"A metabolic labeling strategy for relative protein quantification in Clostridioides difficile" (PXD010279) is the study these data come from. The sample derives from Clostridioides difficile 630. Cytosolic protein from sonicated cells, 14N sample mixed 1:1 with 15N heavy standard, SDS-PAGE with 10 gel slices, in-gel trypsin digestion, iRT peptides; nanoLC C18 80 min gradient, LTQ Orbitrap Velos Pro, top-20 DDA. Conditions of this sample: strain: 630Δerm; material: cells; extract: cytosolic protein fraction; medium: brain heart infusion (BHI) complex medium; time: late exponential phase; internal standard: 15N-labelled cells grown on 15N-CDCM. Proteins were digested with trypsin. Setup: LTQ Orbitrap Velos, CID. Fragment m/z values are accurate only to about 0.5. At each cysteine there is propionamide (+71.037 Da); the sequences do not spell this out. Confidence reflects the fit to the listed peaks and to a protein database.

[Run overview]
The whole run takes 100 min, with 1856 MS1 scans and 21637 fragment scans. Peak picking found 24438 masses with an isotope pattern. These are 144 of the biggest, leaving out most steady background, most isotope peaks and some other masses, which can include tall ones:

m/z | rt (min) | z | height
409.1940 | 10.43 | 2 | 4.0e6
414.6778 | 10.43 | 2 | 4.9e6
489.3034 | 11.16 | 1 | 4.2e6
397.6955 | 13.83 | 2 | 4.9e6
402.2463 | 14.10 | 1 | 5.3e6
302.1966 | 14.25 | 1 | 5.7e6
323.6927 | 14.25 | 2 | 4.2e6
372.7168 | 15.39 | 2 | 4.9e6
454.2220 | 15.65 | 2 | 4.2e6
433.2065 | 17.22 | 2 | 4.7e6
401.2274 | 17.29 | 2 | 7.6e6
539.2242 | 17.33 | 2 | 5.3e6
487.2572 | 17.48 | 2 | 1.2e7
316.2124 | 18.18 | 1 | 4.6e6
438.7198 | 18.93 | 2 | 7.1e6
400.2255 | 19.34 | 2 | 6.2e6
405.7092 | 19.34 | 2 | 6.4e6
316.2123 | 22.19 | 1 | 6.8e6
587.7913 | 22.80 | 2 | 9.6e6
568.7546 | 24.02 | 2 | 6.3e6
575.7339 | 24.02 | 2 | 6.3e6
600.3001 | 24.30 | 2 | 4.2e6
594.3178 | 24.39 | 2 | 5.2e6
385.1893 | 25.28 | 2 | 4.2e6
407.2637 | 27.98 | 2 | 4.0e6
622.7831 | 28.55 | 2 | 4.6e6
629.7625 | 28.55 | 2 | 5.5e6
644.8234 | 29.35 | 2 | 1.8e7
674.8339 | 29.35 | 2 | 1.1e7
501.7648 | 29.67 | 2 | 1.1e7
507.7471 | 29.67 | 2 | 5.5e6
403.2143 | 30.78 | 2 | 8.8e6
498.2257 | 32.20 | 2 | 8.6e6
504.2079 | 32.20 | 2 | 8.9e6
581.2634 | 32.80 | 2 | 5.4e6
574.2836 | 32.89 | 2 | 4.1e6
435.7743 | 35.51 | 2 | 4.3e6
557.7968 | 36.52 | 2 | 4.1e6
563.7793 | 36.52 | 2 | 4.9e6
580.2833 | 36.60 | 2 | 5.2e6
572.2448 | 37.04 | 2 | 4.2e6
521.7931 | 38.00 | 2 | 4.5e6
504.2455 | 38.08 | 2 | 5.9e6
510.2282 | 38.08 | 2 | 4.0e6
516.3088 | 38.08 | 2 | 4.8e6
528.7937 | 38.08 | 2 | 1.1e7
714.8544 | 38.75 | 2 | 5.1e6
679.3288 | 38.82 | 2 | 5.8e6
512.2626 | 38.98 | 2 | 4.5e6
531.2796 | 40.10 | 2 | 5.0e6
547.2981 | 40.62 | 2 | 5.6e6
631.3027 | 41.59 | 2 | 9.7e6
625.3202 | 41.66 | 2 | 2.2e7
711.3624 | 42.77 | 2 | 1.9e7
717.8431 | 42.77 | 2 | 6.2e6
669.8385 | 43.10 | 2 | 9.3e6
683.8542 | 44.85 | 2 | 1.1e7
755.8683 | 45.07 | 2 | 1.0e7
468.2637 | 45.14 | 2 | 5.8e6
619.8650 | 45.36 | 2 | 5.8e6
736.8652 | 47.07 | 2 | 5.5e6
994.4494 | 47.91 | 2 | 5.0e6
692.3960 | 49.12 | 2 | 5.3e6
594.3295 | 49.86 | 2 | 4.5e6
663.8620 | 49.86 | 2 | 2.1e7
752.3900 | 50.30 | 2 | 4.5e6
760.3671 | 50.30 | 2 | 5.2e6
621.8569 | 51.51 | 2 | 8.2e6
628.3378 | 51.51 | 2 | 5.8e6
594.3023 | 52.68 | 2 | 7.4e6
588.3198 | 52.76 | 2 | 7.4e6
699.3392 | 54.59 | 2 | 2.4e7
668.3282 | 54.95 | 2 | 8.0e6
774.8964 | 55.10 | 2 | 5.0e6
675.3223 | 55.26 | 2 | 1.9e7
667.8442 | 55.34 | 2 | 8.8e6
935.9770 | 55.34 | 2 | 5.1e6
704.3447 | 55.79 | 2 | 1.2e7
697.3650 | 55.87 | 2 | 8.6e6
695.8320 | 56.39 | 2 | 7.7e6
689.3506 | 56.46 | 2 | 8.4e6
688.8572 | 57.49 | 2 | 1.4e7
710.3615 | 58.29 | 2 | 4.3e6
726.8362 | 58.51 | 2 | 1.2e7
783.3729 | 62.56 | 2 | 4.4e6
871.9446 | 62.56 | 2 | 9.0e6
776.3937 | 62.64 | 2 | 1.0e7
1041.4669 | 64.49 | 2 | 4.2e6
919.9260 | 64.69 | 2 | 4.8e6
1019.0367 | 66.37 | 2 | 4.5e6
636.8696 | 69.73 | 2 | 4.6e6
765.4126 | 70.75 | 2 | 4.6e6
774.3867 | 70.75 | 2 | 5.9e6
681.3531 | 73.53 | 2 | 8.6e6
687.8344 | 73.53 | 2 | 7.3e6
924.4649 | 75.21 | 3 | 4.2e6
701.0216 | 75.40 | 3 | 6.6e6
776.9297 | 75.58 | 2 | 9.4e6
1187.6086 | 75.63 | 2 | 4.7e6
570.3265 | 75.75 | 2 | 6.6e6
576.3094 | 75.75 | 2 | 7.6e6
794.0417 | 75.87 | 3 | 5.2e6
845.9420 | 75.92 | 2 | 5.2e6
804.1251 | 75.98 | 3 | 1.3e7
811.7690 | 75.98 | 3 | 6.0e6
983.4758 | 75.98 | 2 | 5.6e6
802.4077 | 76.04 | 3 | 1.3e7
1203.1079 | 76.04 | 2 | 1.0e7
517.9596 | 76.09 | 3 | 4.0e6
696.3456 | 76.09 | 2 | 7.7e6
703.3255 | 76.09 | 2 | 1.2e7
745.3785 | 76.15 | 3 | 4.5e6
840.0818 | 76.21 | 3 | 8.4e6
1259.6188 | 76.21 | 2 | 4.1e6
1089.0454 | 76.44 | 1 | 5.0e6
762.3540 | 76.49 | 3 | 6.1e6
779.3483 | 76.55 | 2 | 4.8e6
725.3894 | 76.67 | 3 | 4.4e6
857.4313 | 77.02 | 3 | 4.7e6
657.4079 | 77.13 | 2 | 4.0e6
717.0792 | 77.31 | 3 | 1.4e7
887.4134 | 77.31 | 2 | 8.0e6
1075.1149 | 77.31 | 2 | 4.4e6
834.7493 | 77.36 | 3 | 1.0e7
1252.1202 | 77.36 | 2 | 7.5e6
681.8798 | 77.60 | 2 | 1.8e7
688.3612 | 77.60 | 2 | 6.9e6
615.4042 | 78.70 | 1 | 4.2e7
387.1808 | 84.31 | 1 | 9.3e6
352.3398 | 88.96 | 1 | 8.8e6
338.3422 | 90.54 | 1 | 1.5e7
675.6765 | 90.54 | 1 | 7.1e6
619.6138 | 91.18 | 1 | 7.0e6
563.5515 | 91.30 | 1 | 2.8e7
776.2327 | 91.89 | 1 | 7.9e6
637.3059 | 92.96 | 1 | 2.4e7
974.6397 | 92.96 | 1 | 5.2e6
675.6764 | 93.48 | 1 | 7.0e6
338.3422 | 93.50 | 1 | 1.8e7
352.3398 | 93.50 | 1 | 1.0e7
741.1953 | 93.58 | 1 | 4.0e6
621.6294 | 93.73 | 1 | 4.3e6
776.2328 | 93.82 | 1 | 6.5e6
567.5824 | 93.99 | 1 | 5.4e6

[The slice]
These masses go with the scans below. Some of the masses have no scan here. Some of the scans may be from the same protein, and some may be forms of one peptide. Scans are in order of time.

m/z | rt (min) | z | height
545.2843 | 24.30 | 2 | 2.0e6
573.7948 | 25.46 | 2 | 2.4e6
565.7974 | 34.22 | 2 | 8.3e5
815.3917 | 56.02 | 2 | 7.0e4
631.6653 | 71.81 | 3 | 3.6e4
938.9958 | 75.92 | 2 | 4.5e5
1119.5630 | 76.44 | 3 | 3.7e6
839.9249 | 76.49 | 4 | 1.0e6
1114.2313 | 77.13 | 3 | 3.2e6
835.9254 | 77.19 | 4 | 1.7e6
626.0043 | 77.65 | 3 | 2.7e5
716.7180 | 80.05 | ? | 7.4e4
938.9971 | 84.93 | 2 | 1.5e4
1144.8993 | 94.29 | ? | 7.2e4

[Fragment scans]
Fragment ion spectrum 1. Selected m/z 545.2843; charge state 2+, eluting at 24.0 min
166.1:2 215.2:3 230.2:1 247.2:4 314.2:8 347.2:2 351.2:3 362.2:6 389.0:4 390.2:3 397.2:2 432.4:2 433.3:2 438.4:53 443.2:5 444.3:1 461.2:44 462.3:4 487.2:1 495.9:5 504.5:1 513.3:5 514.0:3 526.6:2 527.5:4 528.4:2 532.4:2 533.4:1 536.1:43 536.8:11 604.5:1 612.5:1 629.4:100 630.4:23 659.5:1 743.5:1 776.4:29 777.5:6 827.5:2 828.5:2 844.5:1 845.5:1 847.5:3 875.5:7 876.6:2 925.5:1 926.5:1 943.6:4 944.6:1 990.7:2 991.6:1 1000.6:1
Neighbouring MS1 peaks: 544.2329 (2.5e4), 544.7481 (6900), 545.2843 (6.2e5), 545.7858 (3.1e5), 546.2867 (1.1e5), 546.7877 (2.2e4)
Explained peaks:
347.2 y3 +TVK
629.4 y6 +PAN
776.4 y7 +M[Oxidation]
389.0 y7²⁺
875.5 y8 +V
438.4 y8²⁺
990.7 y9 +D
495.9 y9²⁺
215.2 b2 +VD
314.2 b3 +V
943.6 b9
443.2 b4-H2O
461.2 b4 or y4
536.1 p-H2O²⁺
630.4 y6 iso1
777.5 y7 iso1
876.6 y8 iso1
944.6 b9 iso1
991.6 y9 iso1
Call: VDVM[Oxidation]PANTVK
Match confidence: 0.99
From: Pyruvate:ferredoxin oxidoreductase (pfo, Q183B6)

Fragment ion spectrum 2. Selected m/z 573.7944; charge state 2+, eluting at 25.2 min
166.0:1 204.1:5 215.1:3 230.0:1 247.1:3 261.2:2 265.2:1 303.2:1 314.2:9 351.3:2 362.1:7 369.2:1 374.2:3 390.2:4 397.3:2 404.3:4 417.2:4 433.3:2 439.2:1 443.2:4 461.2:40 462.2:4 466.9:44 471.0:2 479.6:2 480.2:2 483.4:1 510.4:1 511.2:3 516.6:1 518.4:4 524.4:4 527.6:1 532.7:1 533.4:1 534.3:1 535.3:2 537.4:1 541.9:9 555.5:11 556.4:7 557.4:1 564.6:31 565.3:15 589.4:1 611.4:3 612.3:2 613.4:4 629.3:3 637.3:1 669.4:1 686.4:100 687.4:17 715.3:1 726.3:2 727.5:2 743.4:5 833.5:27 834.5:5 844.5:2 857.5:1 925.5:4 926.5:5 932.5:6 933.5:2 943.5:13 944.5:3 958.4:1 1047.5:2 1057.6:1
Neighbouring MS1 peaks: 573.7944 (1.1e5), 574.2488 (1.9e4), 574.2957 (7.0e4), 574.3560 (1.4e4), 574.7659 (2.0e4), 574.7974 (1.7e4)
Against scan 1, this peptide measures about 57.02 Da heavier. Recurring here: that scan's b2, b3 and b9. Shifted by that mass, divided by the ion's charge: scan 1's y3 to 404.3 (y4 here), y6 to 686.4 (y7 here), y7 to 833.5 (y8 here), y7²⁺ to 417.2 (y8²⁺ here), y8 to 932.5 (y9 here).
Explained peaks:
204.1 y2 +KG
404.3 y4 +TV
518.4 y5 +N
686.4 y7 +PA
833.5 y8 +M[Oxidation]
417.2 y8²⁺
932.5 y9 +V
466.9 y9²⁺
524.4 y10²⁺ +D
215.1 b2 +VD
314.2 b3 +V
461.2 b4 +M[Oxidation]
629.3 b6 +PA
743.4 b7 +N
943.5 b9 +TV
443.2 b4-H2O
611.4 b6-H2O
925.5 b9-H2O
926.5 b9-NH3
433.3 a4
564.6 p-H2O²⁺
462.2 b4 iso1
687.4 y7 iso1
834.5 y8 iso1
933.5 y9 iso1
944.5 b9 iso1
Call: VDVM[Oxidation]PANTVKG
Match confidence: 0.99
From: Pyruvate:ferredoxin oxidoreductase (pfo, Q183B6)

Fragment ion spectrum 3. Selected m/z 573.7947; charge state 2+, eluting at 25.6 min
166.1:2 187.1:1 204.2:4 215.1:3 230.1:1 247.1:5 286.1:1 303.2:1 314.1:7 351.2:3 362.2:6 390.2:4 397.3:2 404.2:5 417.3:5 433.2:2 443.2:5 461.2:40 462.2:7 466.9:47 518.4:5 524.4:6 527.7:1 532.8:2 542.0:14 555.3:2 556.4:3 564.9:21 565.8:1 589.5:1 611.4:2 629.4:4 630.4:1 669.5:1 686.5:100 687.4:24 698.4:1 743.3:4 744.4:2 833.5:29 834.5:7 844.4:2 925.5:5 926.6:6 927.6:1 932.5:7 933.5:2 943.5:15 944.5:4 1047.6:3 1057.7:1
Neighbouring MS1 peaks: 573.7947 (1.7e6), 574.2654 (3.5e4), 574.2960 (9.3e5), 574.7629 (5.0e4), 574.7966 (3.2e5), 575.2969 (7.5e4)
Same precursor as scan 2 and at about the same time. Recurring here: scan 2's y4, y5, y7, y8, y8²⁺, y9, y9²⁺ and y10²⁺.
Explained peaks:
204.2 y2 +KG
303.2 y3 +V
404.2 y4 +T
518.4 y5 +N
686.5 y7 +PA
833.5 y8 +M[Oxidation]
417.3 y8²⁺
932.5 y9 +V
466.9 y9²⁺
1047.6 y10 +D
524.4 y10²⁺
215.1 b2 +VD
314.1 b3 +V
461.2 b4 +M[Oxidation]
629.4 b6 +PA
743.3 b7 +N
844.4 b8 +T
943.5 b9 +V
443.2 b4-H2O
611.4 b6-H2O
925.5 b9-H2O
926.6 b9-NH3
433.2 a4
564.9 p-H2O²⁺
462.2 b4 iso1
630.4 b6 iso1
687.4 y7 iso1
744.4 b7 iso1
834.5 y8 iso1
927.6 b9-NH3 iso1
933.5 y9 iso1
944.5 b9 iso1
Call: VDVM[Oxidation]PANTVKG
Match confidence: 0.99
From: Pyruvate:ferredoxin oxidoreductase (pfo, Q183B6)

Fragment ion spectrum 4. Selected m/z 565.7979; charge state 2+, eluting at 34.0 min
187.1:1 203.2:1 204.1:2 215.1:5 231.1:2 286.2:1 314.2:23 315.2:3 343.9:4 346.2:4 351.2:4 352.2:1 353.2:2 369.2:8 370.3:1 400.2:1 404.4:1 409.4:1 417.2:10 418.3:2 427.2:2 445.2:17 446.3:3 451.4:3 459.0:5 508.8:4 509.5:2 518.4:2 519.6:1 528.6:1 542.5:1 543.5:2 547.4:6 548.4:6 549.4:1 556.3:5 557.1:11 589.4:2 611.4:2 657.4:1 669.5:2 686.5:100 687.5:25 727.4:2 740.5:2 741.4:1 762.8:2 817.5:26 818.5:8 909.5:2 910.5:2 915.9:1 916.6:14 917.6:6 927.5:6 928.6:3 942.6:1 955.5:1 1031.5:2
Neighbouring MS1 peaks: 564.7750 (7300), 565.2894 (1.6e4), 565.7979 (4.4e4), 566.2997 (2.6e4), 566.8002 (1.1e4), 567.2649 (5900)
Relative to scan 2, this peptide measures about 15.99 Da lighter. The peaks in common include scan 2's b2, b3, y2 and y7. Moved by the same mass, divided by the ion's charge: scan 2's b4 to 445.2, b9 to 927.5, y8 to 817.5, y9 to 916.6, y9²⁺ to 459.0.
Explained peaks:
204.1 y2 +KG
686.5 y7
343.9 y7²⁺
817.5 y8 +M
916.6 y9 +V
459.0 y9²⁺
1031.5 y10 +D
215.1 b2 +VD
314.2 b3 +V
445.2 b4 +M
927.5 b9
910.5 b9-NH3
417.2 a4
557.1 p-H2O²⁺
446.3 b4 iso1
687.5 y7 iso1
818.5 y8 iso1
917.6 y9 iso1
928.6 b9 iso1
Call: VDVMPANTVKG
Match confidence: 0.99
From: Pyruvate:ferredoxin oxidoreductase (pfo, Q183B6)

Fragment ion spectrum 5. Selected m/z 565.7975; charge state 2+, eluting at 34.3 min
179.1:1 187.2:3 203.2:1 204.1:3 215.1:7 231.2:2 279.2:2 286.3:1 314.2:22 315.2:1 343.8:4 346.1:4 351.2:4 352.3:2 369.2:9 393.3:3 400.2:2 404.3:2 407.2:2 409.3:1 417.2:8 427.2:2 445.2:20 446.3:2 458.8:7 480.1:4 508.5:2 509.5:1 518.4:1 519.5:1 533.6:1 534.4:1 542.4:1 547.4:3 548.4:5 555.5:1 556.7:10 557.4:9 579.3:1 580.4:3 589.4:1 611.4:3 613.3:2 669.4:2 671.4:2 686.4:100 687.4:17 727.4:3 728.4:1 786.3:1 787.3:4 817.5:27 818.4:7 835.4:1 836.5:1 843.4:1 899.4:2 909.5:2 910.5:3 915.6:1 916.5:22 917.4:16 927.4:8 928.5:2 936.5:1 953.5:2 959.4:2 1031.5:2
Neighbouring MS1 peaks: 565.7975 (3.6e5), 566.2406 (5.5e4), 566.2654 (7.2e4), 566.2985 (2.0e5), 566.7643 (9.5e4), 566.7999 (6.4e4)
The same precursor as scan 4 and at about the same time. Recurring here: scan 4's b4, b9, y2, y7, y7²⁺, y8, y9 and y9²⁺.
Explained peaks:
204.1 y2 +KG
404.3 y4 +TV
686.4 y7 +PAN
343.8 y7²⁺
817.5 y8 +M
916.5 y9 +V
458.8 y9²⁺
215.1 b2 +VD
314.2 b3 +V
445.2 b4 +M
727.4 b7 +PAN
927.4 b9 +TV
910.5 b9-NH3
417.2 a4
556.7 p-H2O²⁺
446.3 b4 iso1
687.4 y7 iso1
728.4 b7 iso1
818.4 y8 iso1
917.4 y9 iso1
928.5 b9 iso1
Call: VDVMPANTVKG
Match confidence: 0.99
From: Pyruvate:ferredoxin oxidoreductase (pfo, Q183B6)

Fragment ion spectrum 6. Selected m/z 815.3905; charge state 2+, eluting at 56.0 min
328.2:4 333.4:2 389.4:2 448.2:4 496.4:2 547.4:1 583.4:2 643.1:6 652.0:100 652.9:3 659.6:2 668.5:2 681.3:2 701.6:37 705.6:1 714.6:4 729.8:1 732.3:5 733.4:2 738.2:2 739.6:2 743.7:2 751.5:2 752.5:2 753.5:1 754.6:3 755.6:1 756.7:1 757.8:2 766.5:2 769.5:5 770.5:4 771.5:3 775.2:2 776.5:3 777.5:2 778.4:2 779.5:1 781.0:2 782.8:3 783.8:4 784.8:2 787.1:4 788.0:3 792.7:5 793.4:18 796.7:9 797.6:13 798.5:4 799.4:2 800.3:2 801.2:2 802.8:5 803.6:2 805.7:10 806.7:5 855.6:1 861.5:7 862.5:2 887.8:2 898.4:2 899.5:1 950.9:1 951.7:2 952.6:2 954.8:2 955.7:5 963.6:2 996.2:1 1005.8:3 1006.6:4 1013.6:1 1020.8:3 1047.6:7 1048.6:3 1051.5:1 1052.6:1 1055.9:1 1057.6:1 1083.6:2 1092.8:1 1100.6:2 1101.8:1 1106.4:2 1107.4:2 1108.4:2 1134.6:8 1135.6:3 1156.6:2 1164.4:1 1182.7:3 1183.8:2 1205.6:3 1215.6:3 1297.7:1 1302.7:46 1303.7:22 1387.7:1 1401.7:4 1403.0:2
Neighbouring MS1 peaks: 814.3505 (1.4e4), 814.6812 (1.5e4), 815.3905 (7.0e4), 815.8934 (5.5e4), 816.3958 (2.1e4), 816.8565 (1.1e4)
Explained peaks:
448.2 y4
732.3 y7 +NAV
861.5 y8 +E
1047.6 y9 +W
1134.6 y10 +S
1205.6 y11 +A
1302.7 y12 +P
652.0 y12²⁺
1401.7 y13 +V
701.6 y13²⁺
328.2 b3 +VEV
583.4 b6 +PAS
769.5 b7 +W
898.4 b8 +E
1182.7 b11 +NAV
751.5 b7-H2O
733.4 y7 iso1
862.5 y8 iso1
899.5 b8 iso1
1048.6 y9 iso1
1135.6 y10 iso1
1183.8 b11 iso1
1303.7 y12 iso1
Call: VEVPASWENAVDADK
Match confidence: 0.99
From: Pyruvate:ferredoxin oxidoreductase (pfo, Q183B6)

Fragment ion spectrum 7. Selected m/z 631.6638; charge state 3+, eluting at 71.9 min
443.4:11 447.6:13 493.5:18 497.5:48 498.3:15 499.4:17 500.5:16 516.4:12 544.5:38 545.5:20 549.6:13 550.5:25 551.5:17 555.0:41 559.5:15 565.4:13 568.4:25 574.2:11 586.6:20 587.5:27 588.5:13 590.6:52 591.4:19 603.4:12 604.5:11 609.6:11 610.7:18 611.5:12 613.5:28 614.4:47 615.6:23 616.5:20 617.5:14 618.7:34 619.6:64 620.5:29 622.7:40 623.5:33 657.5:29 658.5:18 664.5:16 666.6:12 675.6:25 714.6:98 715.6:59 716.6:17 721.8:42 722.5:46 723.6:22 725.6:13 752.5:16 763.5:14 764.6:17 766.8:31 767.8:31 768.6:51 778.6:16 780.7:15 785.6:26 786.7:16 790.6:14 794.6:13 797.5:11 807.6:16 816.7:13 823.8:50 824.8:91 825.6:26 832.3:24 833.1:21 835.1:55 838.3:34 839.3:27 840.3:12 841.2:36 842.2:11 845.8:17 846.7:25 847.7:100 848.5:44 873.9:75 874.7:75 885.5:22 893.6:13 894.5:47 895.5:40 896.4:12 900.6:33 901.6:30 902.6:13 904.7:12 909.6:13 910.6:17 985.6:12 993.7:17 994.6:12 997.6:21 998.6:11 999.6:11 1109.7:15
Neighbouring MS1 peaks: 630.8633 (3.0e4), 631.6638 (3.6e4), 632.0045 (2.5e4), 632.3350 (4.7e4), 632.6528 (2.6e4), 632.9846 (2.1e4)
Explained peaks:
544.5 y5
657.5 y6 +I
714.6 y7 +G
785.6 y8 +A
900.6 y9 +D
999.6 y10 +V
841.2 y16²⁺
752.5 b6
894.5 b8 +AA
497.5 b9²⁺ +V
555.0 b10²⁺ +D
590.6 b11²⁺ +A
675.6 b13²⁺ +GI
824.8 b16²⁺ +NAL
873.9 b17²⁺ +V
715.6 y7 iso1
786.7 y8 iso1
Call: IVN[Deamidated]M[Oxidation]NYAAVDAGINALVK
Match confidence: 0.45
Lower-ranked matches: IVNM[Oxidation]N[Deamidated]YAAVDAGINALVK (0.40)
Same sequence; the site is what is uncertain.
From: Pyruvate:ferredoxin oxidoreductase (pfo, Q183B6)

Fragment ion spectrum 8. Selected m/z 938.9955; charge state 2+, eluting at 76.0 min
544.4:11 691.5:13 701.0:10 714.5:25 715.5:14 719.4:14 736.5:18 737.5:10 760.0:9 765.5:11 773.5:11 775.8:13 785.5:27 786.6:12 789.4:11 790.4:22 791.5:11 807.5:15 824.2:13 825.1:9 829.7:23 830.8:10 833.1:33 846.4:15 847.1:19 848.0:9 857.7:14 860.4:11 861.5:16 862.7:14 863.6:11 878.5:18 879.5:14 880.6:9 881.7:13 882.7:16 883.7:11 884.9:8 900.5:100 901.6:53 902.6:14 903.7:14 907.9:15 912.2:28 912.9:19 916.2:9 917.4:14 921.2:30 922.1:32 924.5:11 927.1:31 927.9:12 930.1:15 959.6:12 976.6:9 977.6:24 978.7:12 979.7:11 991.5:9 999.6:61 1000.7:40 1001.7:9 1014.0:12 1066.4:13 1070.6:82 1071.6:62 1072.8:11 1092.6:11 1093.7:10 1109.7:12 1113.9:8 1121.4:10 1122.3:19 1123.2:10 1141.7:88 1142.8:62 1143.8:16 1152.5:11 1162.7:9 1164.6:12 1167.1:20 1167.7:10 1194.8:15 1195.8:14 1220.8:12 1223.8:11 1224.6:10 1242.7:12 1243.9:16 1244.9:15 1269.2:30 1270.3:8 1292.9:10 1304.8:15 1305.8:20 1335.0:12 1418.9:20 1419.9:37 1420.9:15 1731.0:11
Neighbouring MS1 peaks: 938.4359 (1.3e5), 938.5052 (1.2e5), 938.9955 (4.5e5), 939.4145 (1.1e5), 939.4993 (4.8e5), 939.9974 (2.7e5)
Explained peaks:
544.4 y5
714.5 y7 +GI
785.5 y8 +A
900.5 y9 +D
999.6 y10 +V
1070.6 y11 +A
1141.7 y12 +A
1304.8 y13 +Y
1419.9 y14 +N[Deamidated]
833.1 y16²⁺ +NM
736.5 b6
807.5 b7 +A
878.5 b8 +A
977.6 b9 +V
1092.6 b10 +D
719.4 b6-NH3
789.4 b7-H2O
790.4 b7-NH3
860.4 b8-H2O
861.5 b8-NH3
930.1 p-H2O²⁺
715.5 y7 iso1
737.5 b6 iso1
786.6 y8 iso1
791.5 b7-NH3 iso1
901.6 y9 iso1
978.7 b9 iso1
1000.7 y10 iso1
1071.6 y11 iso1
1093.7 b10 iso1
1142.8 y12 iso1
1420.9 y14 iso1
Call: IVNMN[Deamidated]YAAVDAGINALVK
Match confidence: 0.60
Lower-ranked matches: IVN[Deamidated]MNYAAVDAGINALVK (0.35)
Same sequence; the site is what is uncertain.
From: Pyruvate:ferredoxin oxidoreductase (pfo, Q183B6)

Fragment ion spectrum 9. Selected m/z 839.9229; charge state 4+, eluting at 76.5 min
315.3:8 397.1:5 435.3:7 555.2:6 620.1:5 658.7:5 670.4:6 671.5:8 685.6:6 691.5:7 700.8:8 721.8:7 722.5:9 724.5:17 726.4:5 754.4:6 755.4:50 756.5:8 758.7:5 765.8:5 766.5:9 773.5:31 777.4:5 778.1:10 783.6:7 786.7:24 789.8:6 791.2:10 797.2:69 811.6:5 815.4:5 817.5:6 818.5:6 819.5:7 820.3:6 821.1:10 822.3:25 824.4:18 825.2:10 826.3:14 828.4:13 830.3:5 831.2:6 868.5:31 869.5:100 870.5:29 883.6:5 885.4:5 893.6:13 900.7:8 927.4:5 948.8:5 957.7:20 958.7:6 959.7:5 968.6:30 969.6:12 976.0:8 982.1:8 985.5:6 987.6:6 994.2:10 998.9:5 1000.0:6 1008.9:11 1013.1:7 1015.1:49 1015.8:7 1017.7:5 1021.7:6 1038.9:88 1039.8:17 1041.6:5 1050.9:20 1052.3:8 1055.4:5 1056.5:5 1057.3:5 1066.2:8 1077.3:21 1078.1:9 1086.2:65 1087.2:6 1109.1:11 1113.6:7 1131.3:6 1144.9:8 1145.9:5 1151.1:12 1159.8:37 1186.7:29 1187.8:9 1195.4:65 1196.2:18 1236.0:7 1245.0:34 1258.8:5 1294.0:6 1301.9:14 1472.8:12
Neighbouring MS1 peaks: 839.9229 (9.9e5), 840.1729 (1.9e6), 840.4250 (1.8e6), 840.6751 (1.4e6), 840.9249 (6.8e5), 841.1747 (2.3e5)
Explained peaks:
315.3 y3 +APK
755.4 y7
869.5 y8 +N
435.3 y8²⁺
968.6 y9 +V
1186.7 y11 +FA
893.6 y16²⁺
1008.9 y18²⁺ +TE
1066.2 y19²⁺ +D
985.5 b9
1113.6 b10 +Q
671.5 b12²⁺ +LD
786.7 b14²⁺ +TE
900.7 b16²⁺ +LD
957.7 b17²⁺ +N
1050.9 b18²⁺ +W
1086.2 b19²⁺ +A
1159.8 b20²⁺ +F
1195.4 b21²⁺ +A
1245.0 b22²⁺ +V
1301.9 b23²⁺ +N
1077.3 b19-H2O²⁺
756.5 y7 iso1
870.5 y8 iso1
969.6 y9 iso1
1187.8 y11 iso1
Call: ALVM[Oxidation]KPIDTQLDTELDNWAFAVNPDEVAPK
Match confidence: 0.99
From: Pyruvate:ferredoxin oxidoreductase (pfo, Q183B6)

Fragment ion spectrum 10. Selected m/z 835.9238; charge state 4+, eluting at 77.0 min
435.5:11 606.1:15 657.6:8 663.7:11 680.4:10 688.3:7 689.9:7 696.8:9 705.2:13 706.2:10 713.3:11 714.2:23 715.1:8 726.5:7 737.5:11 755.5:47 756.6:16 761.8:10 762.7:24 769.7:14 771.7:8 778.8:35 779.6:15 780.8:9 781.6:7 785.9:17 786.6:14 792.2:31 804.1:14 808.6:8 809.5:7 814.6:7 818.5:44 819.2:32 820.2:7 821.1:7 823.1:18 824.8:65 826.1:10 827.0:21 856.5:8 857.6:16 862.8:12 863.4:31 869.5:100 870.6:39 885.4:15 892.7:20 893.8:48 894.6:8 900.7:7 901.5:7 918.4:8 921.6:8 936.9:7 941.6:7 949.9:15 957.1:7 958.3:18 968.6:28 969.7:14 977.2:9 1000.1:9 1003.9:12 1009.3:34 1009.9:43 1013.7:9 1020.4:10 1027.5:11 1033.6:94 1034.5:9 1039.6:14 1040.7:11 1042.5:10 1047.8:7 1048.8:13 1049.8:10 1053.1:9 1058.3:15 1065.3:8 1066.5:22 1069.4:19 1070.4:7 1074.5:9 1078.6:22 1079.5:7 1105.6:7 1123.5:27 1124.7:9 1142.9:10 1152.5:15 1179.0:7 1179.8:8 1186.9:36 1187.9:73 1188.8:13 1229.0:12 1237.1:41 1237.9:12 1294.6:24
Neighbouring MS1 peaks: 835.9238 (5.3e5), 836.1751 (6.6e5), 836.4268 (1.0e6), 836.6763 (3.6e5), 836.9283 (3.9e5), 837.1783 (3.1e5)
Against scan 9, this peptide measures about 16.00 Da lighter. The peaks in common include scan 9's y7, y8, y9 and y16²⁺. Moved by the same mass, divided by the ion's charge: that scan's b14²⁺ to 778.8, b16²⁺ to 892.7, b18²⁺ to 1042.5.
Explained peaks:
755.5 y7
869.5 y8 +N
968.6 y9 +V
1039.6 y10 +A
893.8 y16²⁺
958.3 y17²⁺ +E
606.1 b11²⁺
714.2 b13²⁺ +DT
778.8 b14²⁺ +E
892.7 b16²⁺ +LD
1042.5 b18²⁺ +NW
1237.1 y22²⁺ or b22²⁺
756.6 y7 iso1
870.6 y8 iso1
1040.7 y10 iso1
Call: ALVMKPIDTQLDTELDNWAFAVNPDEVAPK
Match confidence: 0.99
From: Pyruvate:ferredoxin oxidoreductase (pfo, Q183B6)

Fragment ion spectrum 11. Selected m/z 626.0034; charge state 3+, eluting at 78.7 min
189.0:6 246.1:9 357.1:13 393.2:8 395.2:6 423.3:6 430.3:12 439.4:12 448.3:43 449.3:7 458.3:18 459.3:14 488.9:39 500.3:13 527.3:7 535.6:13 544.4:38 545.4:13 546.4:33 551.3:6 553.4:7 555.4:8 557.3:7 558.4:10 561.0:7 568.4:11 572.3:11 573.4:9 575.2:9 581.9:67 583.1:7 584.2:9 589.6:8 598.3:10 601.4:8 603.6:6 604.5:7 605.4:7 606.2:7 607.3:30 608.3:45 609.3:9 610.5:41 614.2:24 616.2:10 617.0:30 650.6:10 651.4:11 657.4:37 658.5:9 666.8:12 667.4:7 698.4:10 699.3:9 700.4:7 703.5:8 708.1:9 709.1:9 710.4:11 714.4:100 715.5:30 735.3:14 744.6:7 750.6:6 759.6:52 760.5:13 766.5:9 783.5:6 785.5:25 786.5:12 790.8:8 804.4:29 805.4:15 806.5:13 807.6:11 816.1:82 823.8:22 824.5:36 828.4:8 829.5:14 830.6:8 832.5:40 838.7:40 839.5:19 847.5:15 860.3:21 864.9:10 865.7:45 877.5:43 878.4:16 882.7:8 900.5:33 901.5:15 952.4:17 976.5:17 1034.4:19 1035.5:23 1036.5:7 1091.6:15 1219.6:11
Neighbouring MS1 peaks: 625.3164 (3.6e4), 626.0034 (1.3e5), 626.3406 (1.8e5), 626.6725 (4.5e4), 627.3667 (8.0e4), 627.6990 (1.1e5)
Explained peaks:
246.1 y2 +VK
430.3 y4 +AL
544.4 y5 +N
657.4 y6 +I
714.4 y7 +G
785.5 y8 +A
393.2 y8²⁺
900.5 y9 +D
500.3 y10²⁺ +V
832.5 y16²⁺
458.3 b4
572.3 b5 +N
735.3 b6 +Y
877.5 b8 +AA
976.5 b9 +V
488.9 b9²⁺
1091.6 b10 +D
546.4 b10²⁺
581.9 b11²⁺ +A
1219.6 b12 +G
610.5 b12²⁺
666.8 b13²⁺ +I
759.6 b15²⁺ +NA
816.1 b16²⁺ +L
865.7 b17²⁺ +V
601.4 b12-H2O²⁺
750.6 b15-H2O²⁺
545.4 y5 iso1
658.5 y6 iso1
715.5 y7 iso1
786.5 y8 iso1
878.4 b8 iso1
901.5 y9 iso1
Call: IVNMNYAAVDAGINALVK
Match confidence: 0.99
From: Pyruvate:ferredoxin oxidoreductase (pfo, Q183B6)

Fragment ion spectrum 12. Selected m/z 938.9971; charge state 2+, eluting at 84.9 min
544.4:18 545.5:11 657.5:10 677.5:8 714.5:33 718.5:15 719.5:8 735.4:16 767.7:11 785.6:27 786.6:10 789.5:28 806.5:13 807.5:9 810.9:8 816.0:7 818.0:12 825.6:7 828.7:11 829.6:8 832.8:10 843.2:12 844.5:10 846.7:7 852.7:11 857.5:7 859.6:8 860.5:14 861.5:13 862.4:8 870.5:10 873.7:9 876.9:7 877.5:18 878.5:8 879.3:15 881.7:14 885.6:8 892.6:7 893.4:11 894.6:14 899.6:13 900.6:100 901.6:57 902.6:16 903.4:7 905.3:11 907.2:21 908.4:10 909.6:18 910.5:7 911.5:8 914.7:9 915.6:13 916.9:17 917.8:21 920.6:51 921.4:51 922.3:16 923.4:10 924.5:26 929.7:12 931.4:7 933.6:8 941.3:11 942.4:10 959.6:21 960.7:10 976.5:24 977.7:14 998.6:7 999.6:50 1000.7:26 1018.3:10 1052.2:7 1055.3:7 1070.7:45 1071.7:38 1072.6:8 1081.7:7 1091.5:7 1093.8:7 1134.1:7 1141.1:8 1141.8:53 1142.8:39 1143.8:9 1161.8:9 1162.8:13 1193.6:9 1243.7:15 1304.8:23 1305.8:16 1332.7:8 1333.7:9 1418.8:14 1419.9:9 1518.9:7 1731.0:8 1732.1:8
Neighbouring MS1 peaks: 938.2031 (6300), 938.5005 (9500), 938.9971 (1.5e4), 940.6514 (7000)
Explained peaks:
544.4 y5
657.5 y6 +I
714.5 y7 +G
785.6 y8 +A
900.6 y9 +D
999.6 y10 +V
1070.7 y11 +A
1141.8 y12 +A
1304.8 y13 +Y
1418.8 y14 +N
735.4 b6
806.5 b7 +A
877.5 b8 +A
976.5 b9 +V
1091.5 b10 +D
1332.7 b13 +AGI
718.5 b6-NH3
860.5 b8-NH3
959.6 b9-NH3
929.7 p-H2O²⁺
719.5 b6-NH3 iso1
786.6 y8 iso1
878.5 b8 iso1
901.6 y9 iso1
960.7 b9-NH3 iso1
977.7 b9 iso1
1000.7 y10 iso1
1071.7 y11 iso1
1142.8 y12 iso1
1305.8 y13 iso1
1419.9 y14 iso1
Call: IVNMNYAAVDAGINALVK isolated at M+1
Match confidence: 0.55
Lower-ranked matches: IVN[Deamidated]MNYAAVDAGINALVK (0.25); IVNMN[Deamidated]YAAVDAGINALVK (0.05)
From: Pyruvate:ferredoxin oxidoreductase (pfo, Q183B6)

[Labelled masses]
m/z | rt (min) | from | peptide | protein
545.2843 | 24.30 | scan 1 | VDVM[Oxidation]PANTVK | pfo
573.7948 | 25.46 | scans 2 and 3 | VDVM[Oxidation]PANTVKG | pfo
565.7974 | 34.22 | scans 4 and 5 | VDVMPANTVKG | pfo
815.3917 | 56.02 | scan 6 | VEVPASWENAVDADK | pfo
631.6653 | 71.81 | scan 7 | IVN[Deamidated]M[Oxidation]NYAAVDAGINALVK (site uncertain) | pfo
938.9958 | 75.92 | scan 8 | IVNMN[Deamidated]YAAVDAGINALVK (site uncertain) | pfo
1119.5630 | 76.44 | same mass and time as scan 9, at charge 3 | ALVM[Oxidation]KPIDTQLDTELDNWAFAVNPDEVAPK | pfo
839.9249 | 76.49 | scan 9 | ALVM[Oxidation]KPIDTQLDTELDNWAFAVNPDEVAPK | pfo
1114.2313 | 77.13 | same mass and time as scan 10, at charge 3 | ALVMKPIDTQLDTELDNWAFAVNPDEVAPK | pfo
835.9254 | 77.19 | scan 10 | ALVMKPIDTQLDTELDNWAFAVNPDEVAPK | pfo
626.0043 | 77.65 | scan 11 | IVNMNYAAVDAGINALVK | pfo
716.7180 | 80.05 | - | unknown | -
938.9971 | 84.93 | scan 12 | IVNMNYAAVDAGINALVK isolated at M+1 (modification uncertain) | pfo
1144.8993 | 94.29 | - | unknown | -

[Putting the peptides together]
- Scans 1, 2, 3, 4, 5, 6, 7, 8, 9, 10, 11 and 12: 5 peptides of Pyruvate:ferredoxin oxidoreductase (pfo, Q183B6). These scans cover residues 596-628 and 761-801 of its 1179 residues.